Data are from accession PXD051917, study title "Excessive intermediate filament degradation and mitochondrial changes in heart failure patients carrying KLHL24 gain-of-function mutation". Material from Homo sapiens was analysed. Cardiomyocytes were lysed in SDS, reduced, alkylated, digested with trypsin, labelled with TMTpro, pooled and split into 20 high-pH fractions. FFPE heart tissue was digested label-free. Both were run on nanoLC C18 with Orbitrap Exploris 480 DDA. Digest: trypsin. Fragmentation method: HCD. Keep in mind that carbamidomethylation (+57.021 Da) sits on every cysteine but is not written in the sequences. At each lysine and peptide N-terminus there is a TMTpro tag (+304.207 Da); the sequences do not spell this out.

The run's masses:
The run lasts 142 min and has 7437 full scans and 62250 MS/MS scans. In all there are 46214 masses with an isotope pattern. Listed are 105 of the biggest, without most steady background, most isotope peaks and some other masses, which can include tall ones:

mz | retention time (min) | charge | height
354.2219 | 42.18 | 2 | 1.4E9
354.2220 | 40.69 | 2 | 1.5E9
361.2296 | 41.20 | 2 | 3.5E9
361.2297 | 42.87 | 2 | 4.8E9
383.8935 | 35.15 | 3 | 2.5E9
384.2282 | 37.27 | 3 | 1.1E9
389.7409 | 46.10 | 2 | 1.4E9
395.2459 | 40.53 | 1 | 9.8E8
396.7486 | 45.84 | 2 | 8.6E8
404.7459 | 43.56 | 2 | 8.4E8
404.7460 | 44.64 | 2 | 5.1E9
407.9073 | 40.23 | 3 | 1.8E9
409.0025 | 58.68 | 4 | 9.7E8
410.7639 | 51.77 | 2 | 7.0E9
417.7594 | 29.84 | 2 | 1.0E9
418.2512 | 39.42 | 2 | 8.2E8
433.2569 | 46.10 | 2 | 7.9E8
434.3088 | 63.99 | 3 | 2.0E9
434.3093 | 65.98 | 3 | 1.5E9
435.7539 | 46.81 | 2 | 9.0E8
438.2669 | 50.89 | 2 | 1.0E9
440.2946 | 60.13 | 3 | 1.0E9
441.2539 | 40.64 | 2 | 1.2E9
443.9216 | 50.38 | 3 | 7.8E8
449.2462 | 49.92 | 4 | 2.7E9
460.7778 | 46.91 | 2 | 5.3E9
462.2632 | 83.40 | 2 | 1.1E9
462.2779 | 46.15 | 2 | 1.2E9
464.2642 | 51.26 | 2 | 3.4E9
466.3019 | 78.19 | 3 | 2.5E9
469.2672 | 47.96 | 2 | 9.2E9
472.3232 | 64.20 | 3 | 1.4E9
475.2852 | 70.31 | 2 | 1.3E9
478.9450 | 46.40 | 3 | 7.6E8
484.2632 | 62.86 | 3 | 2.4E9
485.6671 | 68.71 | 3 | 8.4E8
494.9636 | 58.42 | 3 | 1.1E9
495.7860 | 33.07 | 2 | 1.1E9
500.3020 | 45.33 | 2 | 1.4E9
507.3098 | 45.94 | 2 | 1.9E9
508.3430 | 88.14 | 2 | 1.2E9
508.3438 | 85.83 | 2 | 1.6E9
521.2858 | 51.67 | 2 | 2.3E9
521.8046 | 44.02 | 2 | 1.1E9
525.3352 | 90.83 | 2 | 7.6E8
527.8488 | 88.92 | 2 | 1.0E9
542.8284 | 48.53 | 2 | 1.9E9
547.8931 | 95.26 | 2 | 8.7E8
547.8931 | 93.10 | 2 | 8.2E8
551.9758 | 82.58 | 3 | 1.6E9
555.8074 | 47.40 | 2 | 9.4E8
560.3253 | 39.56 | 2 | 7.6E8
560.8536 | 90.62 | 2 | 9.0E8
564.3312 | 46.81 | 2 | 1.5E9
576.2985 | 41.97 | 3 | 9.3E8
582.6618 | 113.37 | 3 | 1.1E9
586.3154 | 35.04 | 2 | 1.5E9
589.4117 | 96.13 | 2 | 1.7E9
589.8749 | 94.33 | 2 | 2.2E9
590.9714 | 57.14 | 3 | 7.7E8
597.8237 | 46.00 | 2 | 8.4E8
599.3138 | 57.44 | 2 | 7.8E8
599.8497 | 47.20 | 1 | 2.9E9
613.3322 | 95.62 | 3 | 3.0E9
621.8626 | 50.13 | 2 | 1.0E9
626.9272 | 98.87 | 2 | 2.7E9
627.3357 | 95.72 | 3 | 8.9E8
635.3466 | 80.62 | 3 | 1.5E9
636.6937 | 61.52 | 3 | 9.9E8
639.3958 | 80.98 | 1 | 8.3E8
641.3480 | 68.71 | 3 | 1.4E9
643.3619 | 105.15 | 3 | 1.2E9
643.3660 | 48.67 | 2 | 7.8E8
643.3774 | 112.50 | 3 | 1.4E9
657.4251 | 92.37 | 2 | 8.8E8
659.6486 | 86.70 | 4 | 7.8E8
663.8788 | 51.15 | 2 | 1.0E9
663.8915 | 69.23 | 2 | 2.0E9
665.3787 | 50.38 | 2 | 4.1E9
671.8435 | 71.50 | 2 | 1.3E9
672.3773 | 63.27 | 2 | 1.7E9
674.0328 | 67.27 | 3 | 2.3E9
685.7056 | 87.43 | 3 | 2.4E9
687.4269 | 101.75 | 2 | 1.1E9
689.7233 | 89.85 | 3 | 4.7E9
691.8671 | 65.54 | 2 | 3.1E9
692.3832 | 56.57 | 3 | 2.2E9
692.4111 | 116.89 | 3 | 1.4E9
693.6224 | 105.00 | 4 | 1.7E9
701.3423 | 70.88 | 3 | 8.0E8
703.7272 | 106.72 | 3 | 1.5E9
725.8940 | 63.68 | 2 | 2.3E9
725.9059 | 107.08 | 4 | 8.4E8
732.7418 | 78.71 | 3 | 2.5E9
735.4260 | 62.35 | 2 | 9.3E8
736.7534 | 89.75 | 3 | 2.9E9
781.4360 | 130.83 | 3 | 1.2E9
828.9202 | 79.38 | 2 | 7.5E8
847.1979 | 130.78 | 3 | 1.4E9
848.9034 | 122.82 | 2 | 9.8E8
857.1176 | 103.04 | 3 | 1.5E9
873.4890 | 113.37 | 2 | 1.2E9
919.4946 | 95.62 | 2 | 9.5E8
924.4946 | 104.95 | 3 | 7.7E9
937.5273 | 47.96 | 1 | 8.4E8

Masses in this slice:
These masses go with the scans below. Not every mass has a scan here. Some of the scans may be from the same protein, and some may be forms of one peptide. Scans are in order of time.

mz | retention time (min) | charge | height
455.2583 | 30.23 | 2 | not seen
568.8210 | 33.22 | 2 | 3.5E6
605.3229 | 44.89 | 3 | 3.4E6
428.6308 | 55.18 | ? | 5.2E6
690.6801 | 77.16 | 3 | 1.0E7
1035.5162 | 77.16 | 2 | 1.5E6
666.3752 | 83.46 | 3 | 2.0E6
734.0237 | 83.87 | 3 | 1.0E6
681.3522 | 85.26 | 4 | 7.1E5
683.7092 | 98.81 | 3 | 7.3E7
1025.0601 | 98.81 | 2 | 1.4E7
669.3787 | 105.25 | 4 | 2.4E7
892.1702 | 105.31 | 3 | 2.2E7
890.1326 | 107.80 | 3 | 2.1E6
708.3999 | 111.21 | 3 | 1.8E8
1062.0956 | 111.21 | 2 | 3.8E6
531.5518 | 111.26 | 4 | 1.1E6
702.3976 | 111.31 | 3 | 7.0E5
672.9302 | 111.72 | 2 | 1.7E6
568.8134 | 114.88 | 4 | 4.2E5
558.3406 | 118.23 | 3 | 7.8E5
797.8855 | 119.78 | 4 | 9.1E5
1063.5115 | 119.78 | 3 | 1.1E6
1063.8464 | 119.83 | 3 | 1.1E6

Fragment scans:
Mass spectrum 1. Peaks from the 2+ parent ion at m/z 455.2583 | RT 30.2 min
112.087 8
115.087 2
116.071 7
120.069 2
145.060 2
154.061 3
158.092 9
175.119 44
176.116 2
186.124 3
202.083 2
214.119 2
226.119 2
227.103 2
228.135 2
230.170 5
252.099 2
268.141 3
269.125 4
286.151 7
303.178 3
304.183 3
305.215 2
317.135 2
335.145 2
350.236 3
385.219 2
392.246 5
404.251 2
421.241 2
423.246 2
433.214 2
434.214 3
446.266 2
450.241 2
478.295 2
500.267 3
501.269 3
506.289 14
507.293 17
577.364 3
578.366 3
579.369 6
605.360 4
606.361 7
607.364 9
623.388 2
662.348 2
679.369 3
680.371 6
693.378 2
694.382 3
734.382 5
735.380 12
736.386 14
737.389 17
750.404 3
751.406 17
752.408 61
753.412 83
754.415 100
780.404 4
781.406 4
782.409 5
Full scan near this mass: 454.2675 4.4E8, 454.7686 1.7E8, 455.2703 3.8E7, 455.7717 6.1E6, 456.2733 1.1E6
Assigned peaks: -
Match: no confident match

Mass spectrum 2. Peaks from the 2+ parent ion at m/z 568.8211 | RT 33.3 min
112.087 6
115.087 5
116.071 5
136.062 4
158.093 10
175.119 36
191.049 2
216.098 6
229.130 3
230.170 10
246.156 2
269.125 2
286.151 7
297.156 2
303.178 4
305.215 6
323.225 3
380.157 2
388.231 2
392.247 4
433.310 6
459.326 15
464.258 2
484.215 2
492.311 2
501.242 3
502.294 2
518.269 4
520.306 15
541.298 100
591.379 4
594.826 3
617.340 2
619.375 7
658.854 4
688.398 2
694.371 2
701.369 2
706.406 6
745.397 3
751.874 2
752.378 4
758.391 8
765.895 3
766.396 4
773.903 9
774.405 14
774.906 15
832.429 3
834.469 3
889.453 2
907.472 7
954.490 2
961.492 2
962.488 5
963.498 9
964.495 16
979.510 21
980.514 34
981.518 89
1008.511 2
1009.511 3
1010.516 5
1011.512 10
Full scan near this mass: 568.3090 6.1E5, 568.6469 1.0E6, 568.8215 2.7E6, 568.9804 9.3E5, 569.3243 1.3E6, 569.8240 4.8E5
Assigned peaks:
* 175.119 = y1 +R
* 303.178 = y2 +Q
* 518.269 = y4 +SQ
* 617.340 = y5 +V
* 745.397 = y6 +Q
* 392.247 = b1 +S
* 520.306 = b2 +Q
* 619.375 = b3 +V
* 706.406 = b4 +S
* 834.469 = b5 +Q
* 158.093 = y1-NH3
* 286.151 = y2-NH3
* 501.242 = y4-NH3
* 502.294 = b2-H2O
* 688.398 = b4-H2O
* 492.311 = a2
* 591.379 = a3
* 112.087 = immonium R-NH3
* 305.215 = cleaved tag
Match: SQVSQQR [99%]

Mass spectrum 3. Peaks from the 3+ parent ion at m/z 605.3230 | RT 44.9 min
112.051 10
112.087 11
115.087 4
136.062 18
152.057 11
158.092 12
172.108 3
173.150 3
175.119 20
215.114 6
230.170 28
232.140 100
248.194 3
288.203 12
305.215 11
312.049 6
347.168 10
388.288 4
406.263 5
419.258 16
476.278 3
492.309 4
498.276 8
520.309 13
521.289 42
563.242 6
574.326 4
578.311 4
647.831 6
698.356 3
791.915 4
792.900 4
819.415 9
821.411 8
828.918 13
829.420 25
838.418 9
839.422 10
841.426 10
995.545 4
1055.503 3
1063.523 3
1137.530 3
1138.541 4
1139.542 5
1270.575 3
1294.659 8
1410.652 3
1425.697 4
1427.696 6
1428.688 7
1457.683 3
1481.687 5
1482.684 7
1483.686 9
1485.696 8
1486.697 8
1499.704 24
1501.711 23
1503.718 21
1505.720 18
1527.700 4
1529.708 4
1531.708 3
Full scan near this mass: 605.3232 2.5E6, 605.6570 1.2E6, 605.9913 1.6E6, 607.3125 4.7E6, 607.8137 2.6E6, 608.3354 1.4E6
Assigned peaks:
* 175.119 = y1 +R
* 232.140 = y2 +G
* 347.168 = y3 +D
* 563.242 = y5 +SE
* 995.545 = y6 +K
* 498.276 = y6++
* 1294.659 = y9 +PSD
* 647.831 = y9++
* 698.356 = y10++ +T
* 419.258 = b1 +N
* 520.309 = b2 +T
* 819.415 = b5 +PSD
* 791.915 = b9++
* 158.092 = y1-NH3
* 215.114 = y2-NH3
* 492.309 = a2
* 112.087 = immonium R-NH3
* 305.215 = cleaved tag
Match: NTPSDKSEDGR [99%]

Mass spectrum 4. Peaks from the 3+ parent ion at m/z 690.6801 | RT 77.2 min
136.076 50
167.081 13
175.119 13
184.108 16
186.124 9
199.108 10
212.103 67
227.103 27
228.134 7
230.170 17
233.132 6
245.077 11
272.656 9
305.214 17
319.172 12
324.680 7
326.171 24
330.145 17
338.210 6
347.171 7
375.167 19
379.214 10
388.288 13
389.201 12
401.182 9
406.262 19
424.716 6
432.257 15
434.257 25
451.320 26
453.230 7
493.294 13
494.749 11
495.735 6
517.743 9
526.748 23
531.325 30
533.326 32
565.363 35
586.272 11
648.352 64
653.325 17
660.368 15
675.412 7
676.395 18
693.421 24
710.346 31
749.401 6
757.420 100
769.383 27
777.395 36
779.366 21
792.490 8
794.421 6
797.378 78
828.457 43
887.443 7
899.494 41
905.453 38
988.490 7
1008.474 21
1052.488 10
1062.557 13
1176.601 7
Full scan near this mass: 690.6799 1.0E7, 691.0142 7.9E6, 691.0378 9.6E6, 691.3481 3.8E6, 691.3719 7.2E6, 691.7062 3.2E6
Assigned peaks:
* 175.119 = y1 +R
* 319.172 = y3 +SG
* 432.257 = y4 +I
* 531.325 = y5 +V
* 660.368 = y6 +E
* 757.420 = y7 +P
* 379.214 = y7++
* 828.457 = y8 +A
* 899.494 = y9 +A
* 1062.557 = y10 +Y
* 1176.601 = y11 +N
* 406.262 = b1 +T
* 493.294 = b2 +S
* 653.325 = b3 +C
* 710.346 = b4 +G
* 797.378 = b5 +S
* 1008.474 = b7 +PN
* 779.366 = b5-H2O
* 769.383 = a5
* 184.108 = PN-CO internal
* 199.108 = PE-CO internal
* 212.103 = PN internal
* 227.103 = PE internal
* 326.171 = PEV internal
* 375.167 = PNY internal
* 136.076 = immonium Y
* 305.214 = cleaved tag
Match: TSCGSPNYAAPEVISGR [99%]
Further peaks fit a co-eluting peptide: EVDEQM[Oxidation]LNVQNK, charge 3, m/z 691.04; its peaks: y1 451.320, b2 533.326, y2 565.363, b3 648.352, y3 693.421, b4 777.395, y4 792.490, b5 905.453, b6 1052.488

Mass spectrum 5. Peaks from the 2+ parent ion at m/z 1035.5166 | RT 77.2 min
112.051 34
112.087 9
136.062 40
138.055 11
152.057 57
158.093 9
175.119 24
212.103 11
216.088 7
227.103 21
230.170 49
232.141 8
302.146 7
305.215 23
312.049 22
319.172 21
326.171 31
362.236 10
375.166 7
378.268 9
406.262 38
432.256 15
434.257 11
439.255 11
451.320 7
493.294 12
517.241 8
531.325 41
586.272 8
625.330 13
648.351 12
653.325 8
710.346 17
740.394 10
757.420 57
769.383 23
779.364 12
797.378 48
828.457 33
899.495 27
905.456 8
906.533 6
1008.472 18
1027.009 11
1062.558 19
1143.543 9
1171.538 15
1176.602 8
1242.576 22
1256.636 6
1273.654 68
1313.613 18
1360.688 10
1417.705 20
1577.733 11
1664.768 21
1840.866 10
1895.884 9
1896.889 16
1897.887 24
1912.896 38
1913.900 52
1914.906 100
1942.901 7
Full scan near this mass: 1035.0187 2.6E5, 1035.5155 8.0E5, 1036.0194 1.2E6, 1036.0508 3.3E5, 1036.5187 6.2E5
Same neutral mass as scan 4, in a different charge state and at about the same time. Recurring here: scan 4's y3, y4, y5, y7, y8, y9, y10 and y11.
Assigned peaks:
* 175.119 = y1 +R
* 232.141 = y2 +G
* 319.172 = y3 +S
* 432.256 = y4 +I
* 531.325 = y5 +V
* 757.420 = y7 +PE
* 828.457 = y8 +A
* 899.495 = y9 +A
* 1062.558 = y10 +Y
* 1176.602 = y11 +N
* 1273.654 = y12 +P
* 1360.688 = y13 +S
* 1417.705 = y14 +G
* 1577.733 = y15 +C
* 1664.768 = y16 +S
* 406.262 = b1 +T
* 493.294 = b2 +S
* 653.325 = b3 +C
* 710.346 = b4 +G
* 797.378 = b5 +S
* 1008.472 = b7 +PN
* 1171.538 = b8 +Y
* 1242.576 = b9 +A
* 1313.613 = b10 +A
* 158.093 = y1-NH3
* 302.146 = y3-NH3
* 740.394 = y7-NH3
* 1256.636 = y12-NH3
* 779.364 = b5-H2O
* 378.268 = a1
* 625.330 = a3
* 769.383 = a5
* 1143.543 = a8
* 1027.009 = precursor-NH3++
* 212.103 = PN internal
* 227.103 = PE internal
* 326.171 = PEV internal
* 375.166 = PNY internal
* 439.255 = PEVI internal
* 517.241 = PNYAA internal
* 112.087 = immonium R-NH3
* 305.215 = cleaved tag
Match: TSCGSPNYAAPEVISGR [99%]

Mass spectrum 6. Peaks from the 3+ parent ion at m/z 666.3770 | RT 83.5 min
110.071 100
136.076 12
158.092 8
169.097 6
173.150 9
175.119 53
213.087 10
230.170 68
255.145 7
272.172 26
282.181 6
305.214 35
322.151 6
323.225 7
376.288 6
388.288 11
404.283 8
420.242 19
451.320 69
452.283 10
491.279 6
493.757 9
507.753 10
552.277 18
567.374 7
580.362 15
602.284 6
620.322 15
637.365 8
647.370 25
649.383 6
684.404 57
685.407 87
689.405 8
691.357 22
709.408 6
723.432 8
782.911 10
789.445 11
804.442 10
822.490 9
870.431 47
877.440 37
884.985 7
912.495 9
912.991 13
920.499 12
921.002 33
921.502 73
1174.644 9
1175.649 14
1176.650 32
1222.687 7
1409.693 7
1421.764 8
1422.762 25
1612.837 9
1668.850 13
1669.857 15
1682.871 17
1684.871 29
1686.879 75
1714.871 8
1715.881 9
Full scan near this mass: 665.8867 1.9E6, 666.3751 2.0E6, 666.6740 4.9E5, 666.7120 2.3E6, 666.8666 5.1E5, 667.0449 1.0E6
Assigned peaks:
* 451.320 = y1 +K
* 580.362 = y2 +E
* 709.408 = y3 +E
* 822.490 = y4 +L
* 689.405 = y9++
* 789.445 = y11++ +AE
* 420.242 = b1 +D
* 491.279 = b2 +A
* 620.322 = b3 +E
* 691.357 = b4 +A
* 804.442 = b5 +L
* 1176.650 = y7-NH3
* 305.214 = cleaved tag
Match: DAEALSQRLEEK [99%]

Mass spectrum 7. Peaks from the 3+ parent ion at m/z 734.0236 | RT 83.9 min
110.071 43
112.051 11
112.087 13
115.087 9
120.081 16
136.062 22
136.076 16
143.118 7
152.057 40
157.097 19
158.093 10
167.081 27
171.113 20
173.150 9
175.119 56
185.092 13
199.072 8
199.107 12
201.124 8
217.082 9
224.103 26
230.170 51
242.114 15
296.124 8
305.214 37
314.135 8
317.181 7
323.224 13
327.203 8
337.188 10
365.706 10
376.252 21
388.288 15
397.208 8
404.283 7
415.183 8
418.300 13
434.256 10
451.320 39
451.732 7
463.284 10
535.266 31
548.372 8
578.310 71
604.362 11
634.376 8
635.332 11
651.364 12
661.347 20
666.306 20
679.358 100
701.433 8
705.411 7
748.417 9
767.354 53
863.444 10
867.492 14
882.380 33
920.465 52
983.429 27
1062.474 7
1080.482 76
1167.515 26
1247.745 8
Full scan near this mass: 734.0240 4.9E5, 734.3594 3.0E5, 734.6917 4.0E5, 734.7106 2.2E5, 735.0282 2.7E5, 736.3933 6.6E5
Assigned peaks:
* 175.119 = y1 +R
* 535.266 = y5
* 666.306 = y6 +M
* 767.354 = y7 +T
* 882.380 = y8 +D
* 983.429 = y9 +T
* 1080.482 = y10 +P
* 1167.515 = y11 +S
* 376.252 = b1 +A
* 463.284 = b2 +S
* 578.310 = b3 +D
* 679.358 = b4 +T
* 863.444 = b6 +PS
* 920.465 = b7 +G
* 158.093 = y1-NH3
* 1062.474 = y10-H2O
* 661.347 = b4-H2O
* 651.364 = a4
* 143.118 = GL-CO internal
* 157.097 = PS-CO internal
* 167.081 = PS-H2O internal
* 171.113 = GL internal
* 185.092 = PS internal
* 199.072 = DT-H2O internal
* 199.107 = TP internal
* 201.124 = LS internal
* 217.082 = DT internal
* 224.103 = PSG-H2O internal
* 242.114 = PSG internal
* 296.124 = DTP-H2O internal
* 314.135 = DTP internal
* 415.183 = PTDT internal
* 112.087 = immonium R-NH3
* 305.214 = cleaved tag
Match: ASDTPSGLSPTDTMGTAMR [99%]

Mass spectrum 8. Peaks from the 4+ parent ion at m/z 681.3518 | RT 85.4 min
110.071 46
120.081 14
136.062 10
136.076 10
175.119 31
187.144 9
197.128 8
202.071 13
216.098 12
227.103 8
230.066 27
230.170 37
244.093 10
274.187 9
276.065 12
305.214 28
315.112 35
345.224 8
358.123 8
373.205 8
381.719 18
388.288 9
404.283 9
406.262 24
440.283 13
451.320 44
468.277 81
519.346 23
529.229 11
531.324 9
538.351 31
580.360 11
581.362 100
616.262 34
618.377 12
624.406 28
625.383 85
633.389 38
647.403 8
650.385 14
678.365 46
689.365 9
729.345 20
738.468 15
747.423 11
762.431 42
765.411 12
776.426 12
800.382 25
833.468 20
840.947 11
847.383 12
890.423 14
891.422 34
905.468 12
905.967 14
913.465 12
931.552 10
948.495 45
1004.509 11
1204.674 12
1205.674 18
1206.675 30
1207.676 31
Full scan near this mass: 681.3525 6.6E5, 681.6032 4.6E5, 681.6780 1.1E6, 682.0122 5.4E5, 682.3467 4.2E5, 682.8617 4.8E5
Assigned peaks:
* 175.119 = y1 +R
* 529.229 = y4 +HCG
* 616.262 = y5 +S
* 729.345 = y6 +L
* 800.382 = y7 +A
* 913.465 = y8 +L
* 404.283 = b1 +V
* 647.403 = b4 +VGS
* 931.552 = b7 +VGQ
* 678.365 = b11++
* 776.426 = b13++ +PV
* 840.947 = b14++ +E
* 905.468 = b15++ +E
* 110.071 = immonium H
* 305.214 = cleaved tag
* 905.967 = b15++ iso1
Match: VVGSVGQHTGEPVEELALSHCGR [99%]

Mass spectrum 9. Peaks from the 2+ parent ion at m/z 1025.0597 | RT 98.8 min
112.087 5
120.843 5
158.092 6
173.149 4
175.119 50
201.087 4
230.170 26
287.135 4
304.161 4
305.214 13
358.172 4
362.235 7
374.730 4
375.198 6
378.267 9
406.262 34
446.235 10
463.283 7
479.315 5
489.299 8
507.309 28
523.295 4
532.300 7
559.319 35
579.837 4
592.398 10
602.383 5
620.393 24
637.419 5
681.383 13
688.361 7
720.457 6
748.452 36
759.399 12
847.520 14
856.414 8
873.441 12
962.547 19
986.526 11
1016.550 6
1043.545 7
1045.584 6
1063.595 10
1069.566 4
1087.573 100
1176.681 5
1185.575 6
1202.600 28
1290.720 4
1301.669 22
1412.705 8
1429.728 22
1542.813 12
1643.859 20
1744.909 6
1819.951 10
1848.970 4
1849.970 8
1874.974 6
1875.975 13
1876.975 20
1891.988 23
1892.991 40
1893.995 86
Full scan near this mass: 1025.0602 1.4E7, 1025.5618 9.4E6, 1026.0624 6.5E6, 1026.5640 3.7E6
Assigned peaks:
* 175.119 = y1 +R
* 304.161 = y2 +E
* 375.198 = y3 +A
* 446.235 = y4 +A
* 559.319 = y5 +L
* 688.361 = y6 +E
* 759.399 = y7 +A
* 873.441 = y8 +N
* 986.526 = y9 +L
* 1087.573 = y10 +T
* 1202.600 = y11 +D
* 1301.669 = y12 +V
* 1429.728 = y13 +Q
* 1542.813 = y14 +L
* 1643.859 = y15 +T
* 406.262 = b1 +T
* 507.309 = b2 +T
* 620.393 = b3 +L
* 748.452 = b4 +Q
* 847.520 = b5 +V
* 962.547 = b6 +D
* 1063.595 = b7 +T
* 1176.681 = b8 +L
* 1290.720 = b9 +N
* 158.092 = y1-NH3
* 287.135 = y2-NH3
* 358.172 = y3-NH3
* 856.414 = y8-NH3
* 1069.566 = y10-H2O
* 1185.575 = y11-NH3
* 1412.705 = y13-NH3
* 489.299 = b2-H2O
* 602.383 = b3-H2O
* 1045.584 = b7-H2O
* 378.267 = a1
* 479.315 = a2
* 592.398 = a3
* 720.457 = a4
* 1016.550 = precursor-NH3++
* 201.087 = AE internal
* 112.087 = immonium R-NH3
* 305.214 = cleaved tag
Match: TTLQVDTLNAELAAER [99%]

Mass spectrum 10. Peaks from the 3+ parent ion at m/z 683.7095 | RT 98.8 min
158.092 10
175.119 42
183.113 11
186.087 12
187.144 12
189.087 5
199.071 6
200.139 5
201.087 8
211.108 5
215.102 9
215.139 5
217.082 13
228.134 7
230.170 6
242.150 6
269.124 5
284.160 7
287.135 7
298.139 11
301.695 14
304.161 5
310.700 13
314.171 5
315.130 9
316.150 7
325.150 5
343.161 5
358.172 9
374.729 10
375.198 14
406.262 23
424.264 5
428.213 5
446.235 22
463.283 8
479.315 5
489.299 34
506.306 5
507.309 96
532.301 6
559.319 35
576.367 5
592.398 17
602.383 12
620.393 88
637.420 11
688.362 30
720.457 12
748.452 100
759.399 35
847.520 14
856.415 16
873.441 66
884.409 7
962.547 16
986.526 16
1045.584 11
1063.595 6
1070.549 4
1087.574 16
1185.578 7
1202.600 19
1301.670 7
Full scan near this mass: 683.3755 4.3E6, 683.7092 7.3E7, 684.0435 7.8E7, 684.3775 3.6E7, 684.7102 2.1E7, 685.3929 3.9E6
The same neutral mass as scan 9, in a different charge state and at about the same time. Shared peaks include that scan's y5, y6, y7, y8, y9, y10, y11 and y12.
Assigned peaks:
* 175.119 = y1 +R
* 304.161 = y2 +E
* 375.198 = y3 +A
* 446.235 = y4 +A
* 559.319 = y5 +L
* 688.362 = y6 +E
* 759.399 = y7 +A
* 873.441 = y8 +N
* 986.526 = y9 +L
* 1087.574 = y10 +T
* 1202.600 = y11 +D
* 1301.670 = y12 +V
* 406.262 = b1 +T
* 507.309 = b2 +T
* 620.393 = b3 +L
* 748.452 = b4 +Q
* 847.520 = b5 +V
* 962.547 = b6 +D
* 1063.595 = b7 +T
* 158.092 = y1-NH3
* 287.135 = y2-NH3
* 358.172 = y3-NH3
* 856.415 = y8-NH3
* 1070.549 = y10-NH3
* 1185.578 = y11-NH3
* 489.299 = b2-H2O
* 602.383 = b3-H2O
* 1045.584 = b7-H2O
* 479.315 = a2
* 592.398 = a3
* 720.457 = a4
* 186.087 = NA internal
* 187.144 = TL-CO internal
* 189.087 = DT-CO internal
* 199.071 = DT-H2O internal
* 200.139 = QV-CO internal
* 201.087 = AE internal
* 215.102 = VD internal
* 215.139 = TL internal
* 217.082 = DT internal
* 228.134 = QV internal
* 242.150 = LQ internal
* 298.139 = VDT-H2O internal
* 314.171 = AEL internal
* 315.130 = NAE internal
* 316.150 = VDT internal
* 343.161 = QVD internal
* 428.213 = LNAE internal
Match: TTLQVDTLNAELAAER [99%]

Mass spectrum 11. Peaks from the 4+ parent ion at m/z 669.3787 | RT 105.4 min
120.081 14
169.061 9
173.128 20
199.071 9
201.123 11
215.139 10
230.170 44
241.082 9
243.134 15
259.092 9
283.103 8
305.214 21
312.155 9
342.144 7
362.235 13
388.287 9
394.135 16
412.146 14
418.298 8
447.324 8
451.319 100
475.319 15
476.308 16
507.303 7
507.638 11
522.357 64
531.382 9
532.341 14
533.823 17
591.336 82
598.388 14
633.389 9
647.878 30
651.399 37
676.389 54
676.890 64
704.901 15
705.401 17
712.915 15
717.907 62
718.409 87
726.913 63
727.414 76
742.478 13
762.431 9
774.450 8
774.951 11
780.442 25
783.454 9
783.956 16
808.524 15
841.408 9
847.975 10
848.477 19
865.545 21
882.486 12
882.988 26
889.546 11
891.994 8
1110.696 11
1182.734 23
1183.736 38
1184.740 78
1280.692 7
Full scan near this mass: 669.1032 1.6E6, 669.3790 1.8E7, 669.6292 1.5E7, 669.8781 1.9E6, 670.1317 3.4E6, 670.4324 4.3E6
Assigned peaks:
* 451.319 = y1 +K
* 522.357 = y2 +A
* 651.399 = y3 +E
* 780.442 = y4 +E
* 476.308 = b3++ +KVD
* 533.823 = b4++ +D
* 591.336 = b5++ +D
* 647.878 = b6++ +L
* 676.389 = b7++ +G
* 726.913 = b8++ +T
* 783.454 = b9++ +I
* 847.975 = b10++ +E
* 633.389 = y3-H2O
* 762.431 = y4-H2O
* 717.907 = b8-H2O++
* 774.450 = b9-H2O++
* 882.486 = b11-H2O++
* 173.128 = SL-CO internal
* 201.123 = SL internal
* 215.139 = TI internal
* 241.082 = EE-H2O internal
* 243.134 = IE internal
* 259.092 = EE internal
* 305.214 = cleaved tag
* 676.890 = b7++ iso1
* 718.409 = b8-H2O++ iso1
* 727.414 = b8++ iso1
* 774.951 = b9-H2O++ iso1
* 783.956 = b9++ iso1
* 848.477 = b10++ iso1
* 882.988 = b11-H2O++ iso1
Match: KVDDDLGTIESLEEAK [99%]

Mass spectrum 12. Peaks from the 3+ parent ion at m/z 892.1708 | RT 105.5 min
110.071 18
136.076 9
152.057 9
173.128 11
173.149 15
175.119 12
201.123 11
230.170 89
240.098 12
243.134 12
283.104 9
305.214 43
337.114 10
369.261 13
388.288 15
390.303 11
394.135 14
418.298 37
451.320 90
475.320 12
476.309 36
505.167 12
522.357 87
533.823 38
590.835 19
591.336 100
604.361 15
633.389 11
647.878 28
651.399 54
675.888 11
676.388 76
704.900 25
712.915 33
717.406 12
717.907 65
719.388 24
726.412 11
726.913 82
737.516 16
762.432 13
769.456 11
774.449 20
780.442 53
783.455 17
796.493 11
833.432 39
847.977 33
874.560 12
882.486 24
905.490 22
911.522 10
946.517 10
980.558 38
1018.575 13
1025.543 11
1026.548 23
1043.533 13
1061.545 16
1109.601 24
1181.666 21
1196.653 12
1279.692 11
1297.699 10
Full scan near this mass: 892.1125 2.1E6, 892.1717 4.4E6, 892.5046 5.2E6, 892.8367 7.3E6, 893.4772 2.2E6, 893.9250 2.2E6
The same neutral mass as scan 11, in a different charge state and at about the same time. Recurring here: scan 11's b7++, b8++, b9++, b10++, y1, y2, y3 and y4.
Assigned peaks:
* 451.320 = y1 +K
* 522.357 = y2 +A
* 651.399 = y3 +E
* 780.442 = y4 +E
* 980.558 = y6 +SL
* 1109.601 = y7 +E
* 737.516 = b1 +K
* 369.261 = b1++
* 476.309 = b3++ +VD
* 533.823 = b4++ +D
* 1181.666 = b5 +D
* 591.336 = b5++
* 647.878 = b6++ +L
* 676.388 = b7++ +G
* 726.913 = b8++ +T
* 783.455 = b9++ +I
* 847.977 = b10++ +E
* 633.389 = y3-H2O
* 762.432 = y4-H2O
* 717.907 = b8-H2O++
* 774.449 = b9-H2O++
* 882.486 = b11-H2O++
* 173.128 = SL-CO internal
* 201.123 = SL internal
* 243.134 = IE internal
* 305.214 = cleaved tag
Match: KVDDDLGTIESLEEAK [99%]

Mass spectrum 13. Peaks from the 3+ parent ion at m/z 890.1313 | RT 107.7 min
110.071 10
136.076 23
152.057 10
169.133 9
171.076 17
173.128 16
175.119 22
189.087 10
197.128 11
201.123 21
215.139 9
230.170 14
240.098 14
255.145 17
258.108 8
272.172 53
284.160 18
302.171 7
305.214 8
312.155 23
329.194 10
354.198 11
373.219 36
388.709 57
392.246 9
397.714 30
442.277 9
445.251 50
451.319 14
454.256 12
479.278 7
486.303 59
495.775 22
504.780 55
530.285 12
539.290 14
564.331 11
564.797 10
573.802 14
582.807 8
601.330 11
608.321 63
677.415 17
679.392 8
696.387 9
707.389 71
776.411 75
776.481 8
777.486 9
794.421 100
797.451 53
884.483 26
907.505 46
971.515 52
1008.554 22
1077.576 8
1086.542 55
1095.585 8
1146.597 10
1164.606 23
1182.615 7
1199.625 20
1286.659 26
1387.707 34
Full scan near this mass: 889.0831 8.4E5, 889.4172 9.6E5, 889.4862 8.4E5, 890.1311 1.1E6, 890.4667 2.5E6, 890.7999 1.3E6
Assigned peaks:
* 175.119 = y1 +R
* 272.172 = y2 +P
* 373.219 = y3 +T
* 486.303 = y4 +L
* 601.330 = y5 +D
* 797.451 = y7 +PV
* 884.483 = y8 +S
* 971.515 = y9 +S
* 1086.542 = y10 +D
* 1199.625 = y11 +L
* 1286.659 = y12 +S
* 1387.707 = y13 +T
* 392.246 = b1 +S
* 479.278 = b2 +S
* 608.321 = b3 +E
* 707.389 = b4 +V
* 794.421 = b5 +S
* 907.505 = b6 +L
* 1008.554 = b7 +T
* 1095.585 = b8 +S
* 1182.615 = b9 +S
* 255.145 = y2-NH3
* 776.411 = b5-H2O
* 1077.576 = b8-H2O
* 1164.606 = b9-H2O
* 679.392 = a4
* 169.133 = PV-CO internal
* 171.076 = TS-H2O internal
* 173.128 = SL-CO internal
* 189.087 = TS internal
* 197.128 = PV internal
* 201.123 = SL internal
* 215.139 = LT internal
* 284.160 = SPV internal
* 302.171 = SLT internal
* 312.155 = PVD internal
* 305.214 = cleaved tag
Match: SSEVSLTSSVTSLDSSPVDLTPR [99%]

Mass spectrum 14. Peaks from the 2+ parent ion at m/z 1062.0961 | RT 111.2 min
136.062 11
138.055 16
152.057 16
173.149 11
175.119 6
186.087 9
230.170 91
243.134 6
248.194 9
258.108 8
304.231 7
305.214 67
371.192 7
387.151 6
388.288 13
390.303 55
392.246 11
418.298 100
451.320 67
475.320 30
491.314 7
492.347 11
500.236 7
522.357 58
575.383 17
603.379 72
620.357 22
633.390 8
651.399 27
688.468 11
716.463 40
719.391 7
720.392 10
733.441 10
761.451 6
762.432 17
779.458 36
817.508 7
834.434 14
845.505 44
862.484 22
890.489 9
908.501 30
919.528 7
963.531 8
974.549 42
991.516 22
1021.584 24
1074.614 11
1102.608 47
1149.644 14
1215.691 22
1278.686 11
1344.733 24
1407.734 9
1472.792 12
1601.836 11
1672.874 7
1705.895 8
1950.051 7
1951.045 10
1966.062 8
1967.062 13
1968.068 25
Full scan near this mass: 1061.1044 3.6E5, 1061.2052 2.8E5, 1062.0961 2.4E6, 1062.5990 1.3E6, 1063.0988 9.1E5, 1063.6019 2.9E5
Assigned peaks:
* 451.320 = y1 +K
* 522.357 = y2 +A
* 651.399 = y3 +E
* 779.458 = y4 +Q
* 908.501 = y5 +E
* 1021.584 = y6 +L
* 1149.644 = y7 +Q
* 1278.686 = y8 +E
* 1407.734 = y9 +E
* 1705.895 = y12 +GQL
* 418.298 = b1 +I
* 475.320 = b2 +G
* 603.379 = b3 +Q
* 716.463 = b4 +L
* 845.505 = b5 +E
* 974.549 = b6 +E
* 1102.608 = b7 +Q
* 1215.691 = b8 +L
* 1344.733 = b9 +E
* 1472.792 = b10 +Q
* 1601.836 = b11 +E
* 1672.874 = b12 +A
* 633.390 = y3-H2O
* 761.451 = y4-H2O
* 762.432 = y4-NH3
* 890.489 = y5-H2O
* 390.303 = a1
* 575.383 = a3
* 688.468 = a4
* 817.508 = a5
* 1074.614 = a7
* 186.087 = GQ internal
* 243.134 = LE internal
* 258.108 = EQ internal
* 371.192 = QLE internal
* 387.151 = EEQ internal
* 500.236 = QLEE internal
* 305.214 = cleaved tag
Match: IGQLEEQLEQEAK [99%]

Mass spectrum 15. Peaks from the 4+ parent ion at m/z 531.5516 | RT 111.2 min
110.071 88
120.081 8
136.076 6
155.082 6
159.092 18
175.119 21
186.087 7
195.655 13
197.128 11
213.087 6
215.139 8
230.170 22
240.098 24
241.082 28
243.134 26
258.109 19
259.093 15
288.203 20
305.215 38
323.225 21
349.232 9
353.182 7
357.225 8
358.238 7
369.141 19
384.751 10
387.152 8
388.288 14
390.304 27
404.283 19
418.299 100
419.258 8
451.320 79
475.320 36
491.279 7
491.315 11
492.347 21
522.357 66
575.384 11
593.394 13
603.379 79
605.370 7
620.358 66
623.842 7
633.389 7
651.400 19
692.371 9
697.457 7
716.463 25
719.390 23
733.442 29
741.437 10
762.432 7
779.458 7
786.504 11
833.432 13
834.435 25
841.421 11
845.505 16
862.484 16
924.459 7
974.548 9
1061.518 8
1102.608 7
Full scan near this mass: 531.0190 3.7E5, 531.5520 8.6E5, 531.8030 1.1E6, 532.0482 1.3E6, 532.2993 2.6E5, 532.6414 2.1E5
Same neutral mass as scan 14, at another charge and at about the same time. The peaks in common include scan 14's b4, b5, b6, b7, y1, y2, y3 and y4.
Assigned peaks:
* 451.320 = y1 +K
* 522.357 = y2 +A
* 651.400 = y3 +E
* 779.458 = y4 +Q
* 418.299 = b1 +I
* 475.320 = b2 +G
* 603.379 = b3 +Q
* 716.463 = b4 +L
* 845.505 = b5 +E
* 974.548 = b6 +E
* 1102.608 = b7 +Q
* 633.389 = y3-H2O
* 762.432 = y4-NH3
* 390.304 = a1
* 575.384 = a3
* 369.141 = EEQ-H2O internal
* 387.152 = EEQ internal
* 305.215 = cleaved tag
Match: IGQLEEQLEQEAK [99%]

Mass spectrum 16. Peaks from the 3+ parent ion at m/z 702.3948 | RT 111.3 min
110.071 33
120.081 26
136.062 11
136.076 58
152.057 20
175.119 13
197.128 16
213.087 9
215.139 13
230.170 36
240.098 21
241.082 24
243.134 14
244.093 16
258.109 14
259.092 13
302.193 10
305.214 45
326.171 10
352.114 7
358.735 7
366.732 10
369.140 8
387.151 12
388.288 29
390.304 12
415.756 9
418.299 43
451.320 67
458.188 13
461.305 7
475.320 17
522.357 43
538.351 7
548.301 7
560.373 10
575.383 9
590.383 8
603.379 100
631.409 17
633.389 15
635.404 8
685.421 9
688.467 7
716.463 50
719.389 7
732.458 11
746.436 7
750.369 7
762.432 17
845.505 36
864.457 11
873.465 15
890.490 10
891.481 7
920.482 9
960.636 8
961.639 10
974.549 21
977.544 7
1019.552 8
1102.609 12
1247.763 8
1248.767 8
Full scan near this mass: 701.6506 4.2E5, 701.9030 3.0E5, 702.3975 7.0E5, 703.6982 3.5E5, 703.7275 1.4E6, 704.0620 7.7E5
Compared with scan 15, this peptide measures about 18.01 Da lighter. The peaks in common include that scan's b2, b3, b4, b5, b6, b7, y1 and y2.
Assigned peaks:
* 451.320 = y1 +K
* 522.357 = y2 +A
* 890.490 = y5 +E[Dehydrated]QE
* 418.299 = b1 +I
* 475.320 = b2 +G
* 603.379 = b3 +Q
* 716.463 = b4 +L
* 845.505 = b5 +E
* 974.549 = b6 +E
* 1102.609 = b7 +Q
* 633.389 = y3-H2O
* 762.432 = y4-NH3
* 873.465 = y5-NH3
* 390.304 = a1
* 575.383 = a3
* 688.467 = a4
* 215.139 = LE-CO internal
* 240.098 = E[Dehydrated]Q internal
* 241.082 = EE-H2O internal
* 243.134 = LE internal
* 258.109 = EQ internal
* 259.092 = EE internal
* 369.140 = E[Dehydrated]QE internal
* 387.151 = EEQ internal
* 305.214 = cleaved tag
Match: IGQLEEQLE[Dehydrated]QEAK [75%]; else IGQLEEQLEQE[Dehydrated]AK [10%]
Same sequence; the site is what is uncertain.

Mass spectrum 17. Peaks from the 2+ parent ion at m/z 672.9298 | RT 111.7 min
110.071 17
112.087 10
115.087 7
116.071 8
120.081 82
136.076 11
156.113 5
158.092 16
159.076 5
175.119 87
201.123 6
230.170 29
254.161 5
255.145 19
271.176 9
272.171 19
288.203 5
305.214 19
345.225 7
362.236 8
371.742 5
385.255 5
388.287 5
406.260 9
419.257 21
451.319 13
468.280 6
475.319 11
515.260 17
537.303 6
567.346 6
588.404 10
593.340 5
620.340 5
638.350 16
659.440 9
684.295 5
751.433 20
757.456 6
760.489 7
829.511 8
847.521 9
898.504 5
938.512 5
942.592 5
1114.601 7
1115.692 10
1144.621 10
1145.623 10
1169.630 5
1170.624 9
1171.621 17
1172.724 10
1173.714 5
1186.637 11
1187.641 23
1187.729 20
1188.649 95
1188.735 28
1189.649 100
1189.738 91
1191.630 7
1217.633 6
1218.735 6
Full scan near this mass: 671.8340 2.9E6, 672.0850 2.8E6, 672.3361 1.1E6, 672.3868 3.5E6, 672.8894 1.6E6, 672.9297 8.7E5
Assigned peaks:
* 175.119 = y1 +R
* 272.171 = y2 +P
* 385.255 = y3 +L
* 757.456 = y7
* 362.236 = b1 +G
* 475.319 = b2 +L
* 588.404 = b3 +L
* 659.440 = b4 +A
* 760.489 = b5 +T
* 847.521 = b6 +S
* 158.092 = y1-NH3
* 254.161 = y2-H2O
* 255.145 = y2-NH3
* 829.511 = b6-H2O
* 942.592 = b7-H2O
* 112.087 = immonium R-NH3
* 305.214 = cleaved tag
Match: GLLATSLLPR [99%]
Further peaks fit a co-eluting peptide: TMTLFSALR, charge 2, m/z 672.39; its peaks: y2 288.203, b2 537.303, y5 593.340, b3 638.350, b4 751.433, b5 898.504, y8 938.512

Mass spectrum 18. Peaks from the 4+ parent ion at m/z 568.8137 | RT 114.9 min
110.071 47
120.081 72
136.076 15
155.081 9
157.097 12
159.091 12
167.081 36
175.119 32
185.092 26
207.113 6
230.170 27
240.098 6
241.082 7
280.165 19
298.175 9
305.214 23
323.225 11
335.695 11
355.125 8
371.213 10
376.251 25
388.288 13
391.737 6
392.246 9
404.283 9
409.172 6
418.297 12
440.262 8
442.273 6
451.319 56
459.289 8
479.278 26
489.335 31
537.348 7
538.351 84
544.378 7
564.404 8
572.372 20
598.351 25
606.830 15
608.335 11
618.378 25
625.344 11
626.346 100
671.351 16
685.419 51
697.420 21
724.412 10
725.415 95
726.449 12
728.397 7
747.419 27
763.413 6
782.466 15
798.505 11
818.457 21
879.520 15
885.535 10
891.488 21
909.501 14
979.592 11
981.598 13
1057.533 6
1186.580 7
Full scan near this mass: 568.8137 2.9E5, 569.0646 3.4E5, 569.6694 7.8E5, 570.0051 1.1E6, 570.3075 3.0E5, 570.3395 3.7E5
Assigned peaks:
* 175.119 = y1 +R
* 606.830 = y7++
* 671.351 = y8++ +E
* 763.413 = y10++ +AL
* 376.251 = b1 +A
* 489.335 = b2 +L
* 618.378 = b3 +E
* 747.419 = b4 +E
* 818.457 = b5 +A
* 782.466 = b9++
* 120.081 = immonium F
* 305.214 = cleaved tag
Match: ALEEALEAKEEFER [99%]
Further peaks fit a co-eluting peptide: SSFVPSLFSK, charge 3, m/z 569.67; its peaks: y1 451.319, b2 479.278, y2 538.351, b3 626.346, y3 685.419, b4 725.415, y4 798.505, y5 885.535, b6 909.501

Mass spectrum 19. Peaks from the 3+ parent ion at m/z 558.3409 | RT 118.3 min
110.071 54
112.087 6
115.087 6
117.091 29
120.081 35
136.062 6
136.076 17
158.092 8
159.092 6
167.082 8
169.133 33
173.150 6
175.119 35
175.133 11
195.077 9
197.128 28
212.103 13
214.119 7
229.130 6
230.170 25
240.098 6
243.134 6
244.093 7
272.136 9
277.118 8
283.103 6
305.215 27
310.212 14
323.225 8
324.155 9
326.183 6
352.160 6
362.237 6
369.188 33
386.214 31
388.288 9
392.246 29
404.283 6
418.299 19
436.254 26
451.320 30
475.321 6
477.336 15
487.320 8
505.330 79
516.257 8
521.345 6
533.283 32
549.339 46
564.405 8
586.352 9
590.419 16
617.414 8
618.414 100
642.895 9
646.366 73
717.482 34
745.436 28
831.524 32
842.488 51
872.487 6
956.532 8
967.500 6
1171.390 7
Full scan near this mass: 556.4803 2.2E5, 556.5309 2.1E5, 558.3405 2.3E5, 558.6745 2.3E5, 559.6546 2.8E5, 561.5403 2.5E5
Assigned peaks:
* 175.119 = y1 +R
* 386.214 = y3 +PN
* 533.283 = y4 +F
* 646.366 = y5 +L
* 745.436 = y6 +V
* 842.488 = y7 +P
* 956.532 = y8 +N
* 392.246 = b1 +S
* 505.330 = b2 +L
* 618.414 = b3 +L
* 717.482 = b4 +V
* 831.524 = b5 +N
* 158.092 = y1-NH3
* 272.136 = y2-NH3
* 369.188 = y3-NH3
* 516.257 = y4-NH3
* 487.320 = b2-H2O
* 477.336 = a2
* 590.419 = a3
* 169.133 = PV-CO internal
* 197.128 = PV internal
* 212.103 = NP internal
* 214.119 = VN internal
* 310.212 = PVL internal
* 112.087 = immonium R-NH3
* 120.081 = immonium F
* 305.215 = cleaved tag
Match: SLLVNPVLFPNR [99%]

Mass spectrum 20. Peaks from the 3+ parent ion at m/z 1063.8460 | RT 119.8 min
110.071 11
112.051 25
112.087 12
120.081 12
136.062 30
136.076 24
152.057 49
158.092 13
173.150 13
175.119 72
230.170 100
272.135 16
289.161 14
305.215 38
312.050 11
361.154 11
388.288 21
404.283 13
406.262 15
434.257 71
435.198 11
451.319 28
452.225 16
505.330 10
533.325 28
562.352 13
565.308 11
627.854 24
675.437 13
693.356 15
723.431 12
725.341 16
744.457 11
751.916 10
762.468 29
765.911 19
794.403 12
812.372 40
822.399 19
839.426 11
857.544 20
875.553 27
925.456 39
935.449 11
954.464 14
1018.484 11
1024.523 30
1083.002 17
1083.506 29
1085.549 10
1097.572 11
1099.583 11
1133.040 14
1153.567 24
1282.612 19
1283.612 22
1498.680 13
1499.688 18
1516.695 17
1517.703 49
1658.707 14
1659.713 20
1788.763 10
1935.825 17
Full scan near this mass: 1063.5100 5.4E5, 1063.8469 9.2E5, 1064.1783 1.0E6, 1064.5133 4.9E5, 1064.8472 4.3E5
Assigned peaks:
* 175.119 = y1 +R
* 289.161 = y2 +N
* 452.225 = y3 +Y
* 565.308 = y4 +L
* 725.341 = y5 +C
* 812.372 = y6 +S
* 925.456 = y7 +L
* 1024.523 = y8 +V
* 1153.567 = y9 +E
* 1282.612 = y10 +E
* 1498.680 = y12 +SE
* 1658.707 = y13 +C
* 434.257 = b1 +E
* 533.325 = b2 +V
* 693.356 = b3 +C
* 822.399 = b4 +E
* 627.854 = b5++ +K
* 765.911 = b7++ +FE
* 1018.484 = b11++
* 1083.002 = b12++ +E
* 158.092 = y1-NH3
* 272.135 = y2-NH3
* 435.198 = y3-NH3
* 406.262 = a1
* 505.330 = a2
* 794.403 = a4
* 361.154 = LSC internal
* 562.352 = EK internal
* 112.087 = immonium R-NH3
* 120.081 = immonium F
* 136.076 = immonium Y
* 305.215 = cleaved tag
* 1083.506 = b12++ iso1
* 1283.612 = y10 iso1
* 1499.688 = y12 iso1
* 1659.713 = y13 iso1
Match: EVCEKFECSEEEVLSCLYNR isolated at M+1 [99%]

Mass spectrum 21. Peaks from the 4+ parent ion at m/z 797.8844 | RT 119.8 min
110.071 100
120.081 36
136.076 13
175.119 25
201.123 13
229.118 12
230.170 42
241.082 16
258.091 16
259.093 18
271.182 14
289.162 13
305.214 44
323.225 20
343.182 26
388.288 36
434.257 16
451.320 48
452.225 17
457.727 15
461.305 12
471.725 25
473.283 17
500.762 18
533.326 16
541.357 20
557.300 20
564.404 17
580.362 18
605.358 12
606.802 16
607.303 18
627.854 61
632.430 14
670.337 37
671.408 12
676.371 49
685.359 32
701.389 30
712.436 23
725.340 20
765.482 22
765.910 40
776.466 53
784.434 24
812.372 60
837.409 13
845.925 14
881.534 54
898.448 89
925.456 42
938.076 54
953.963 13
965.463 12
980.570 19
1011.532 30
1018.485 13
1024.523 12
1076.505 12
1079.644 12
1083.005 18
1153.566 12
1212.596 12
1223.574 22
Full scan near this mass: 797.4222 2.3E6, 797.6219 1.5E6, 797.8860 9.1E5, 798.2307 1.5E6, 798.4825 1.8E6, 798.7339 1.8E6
Assigned peaks:
* 175.119 = y1 +R
* 289.162 = y2 +N
* 452.225 = y3 +Y
* 725.340 = y5 +CL
* 812.372 = y6 +S
* 925.456 = y7 +L
* 1024.523 = y8 +V
* 1153.566 = y9 +E
* 434.257 = b1 +E
* 533.326 = b2 +V
* 627.854 = b5++ +CEK
* 701.389 = b6++ +F
* 765.910 = b7++ +E
* 845.925 = b8++ +C
* 953.963 = b10++ +SE
* 1018.485 = b11++ +E
* 1083.005 = b12++ +E
* 837.409 = b8-NH3++
* 120.081 = immonium F
* 136.076 = immonium Y
* 305.214 = cleaved tag
Match: EVCEKFECSEEEVLSCLYNR [99%]
Further peaks fit a co-eluting peptide: YSDIDIILLKGDVEEDETIPDSEQDIRPR, charge 5, m/z 797.22; its peaks: y4 541.357, b3 670.337, b5 898.448, b6 1011.532, y10 1212.596

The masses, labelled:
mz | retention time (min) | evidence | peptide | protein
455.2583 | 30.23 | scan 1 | unknown | -
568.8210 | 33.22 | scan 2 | SQVSQQR | RPAP1
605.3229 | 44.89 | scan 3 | NTPSDKSEDGR | TMEM70
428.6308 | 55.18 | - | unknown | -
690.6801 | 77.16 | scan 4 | TSCGSPNYAAPEVISGR | PRKAA1 (or a close relative)
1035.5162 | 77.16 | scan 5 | TSCGSPNYAAPEVISGR | PRKAA1 (or a close relative)
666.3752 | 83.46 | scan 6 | DAEALSQRLEEK | MYH10
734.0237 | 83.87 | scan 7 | ASDTPSGLSPTDTMGTAMR | RPAP1
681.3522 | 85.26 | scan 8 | VVGSVGQHTGEPVEELALSHCGR | WDR55
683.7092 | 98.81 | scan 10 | TTLQVDTLNAELAAER | MYH10
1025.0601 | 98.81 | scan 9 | TTLQVDTLNAELAAER | MYH10
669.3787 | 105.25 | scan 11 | KVDDDLGTIESLEEAK | MYH10
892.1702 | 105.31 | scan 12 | KVDDDLGTIESLEEAK | MYH10
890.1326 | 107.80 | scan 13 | SSEVSLTSSVTSLDSSPVDLTPR | PRKAA1
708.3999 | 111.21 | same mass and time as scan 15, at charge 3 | IGQLEEQLEQEAK | MYH10
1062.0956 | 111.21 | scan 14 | IGQLEEQLEQEAK | MYH10
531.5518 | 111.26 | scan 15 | IGQLEEQLEQEAK | MYH10
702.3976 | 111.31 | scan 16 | IGQLEEQLE[Dehydrated]QEAK (site uncertain) | MYH10
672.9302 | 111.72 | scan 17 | GLLATSLLPR | RPAP1
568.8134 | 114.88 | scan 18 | ALEEALEAKEEFER | MYH10
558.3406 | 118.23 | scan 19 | SLLVNPVLFPNR | TMEM70
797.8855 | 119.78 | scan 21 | EVCEKFECSEEEVLSCLYNR | PRKAA1
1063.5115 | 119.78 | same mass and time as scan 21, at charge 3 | EVCEKFECSEEEVLSCLYNR | PRKAA1
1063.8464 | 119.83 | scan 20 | EVCEKFECSEEEVLSCLYNR isolated at M+1 | PRKAA1

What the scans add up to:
- Scans 2, 7 and 17: 3 peptides of RNA polymerase II-associated protein 1 (RPAP1, Q9BWH6). These scans cover residues 401-407, 538-547 and 1113-1131 of its 1393 residues.
- Scans 3 and 19: 2 peptides of Transmembrane protein 70, mitochondrial (TMEM70, Q9BUB7). These scans cover residues 83-93 and 218-229 of its 260 residues.
- Scans 4, 5, 13, 20 and 21: 3 peptides of 5'-AMP-activated protein kinase catalytic subunit alpha-1 (PRKAA1, Q13131). These scans cover residues 183-199, 306-325 and 516-538 of its 559 residues. 1 of the peptides could also come from a close relative.
- Scans 6, 9, 10, 11, 12, 14, 15, 16 and 18: 5 peptides of Myosin-10 (MYH10, P35580). These scans cover residues 1379-1394, 1400-1411, 1491-1504, 1762-1777 and 1823-1835 of its 1976 residues.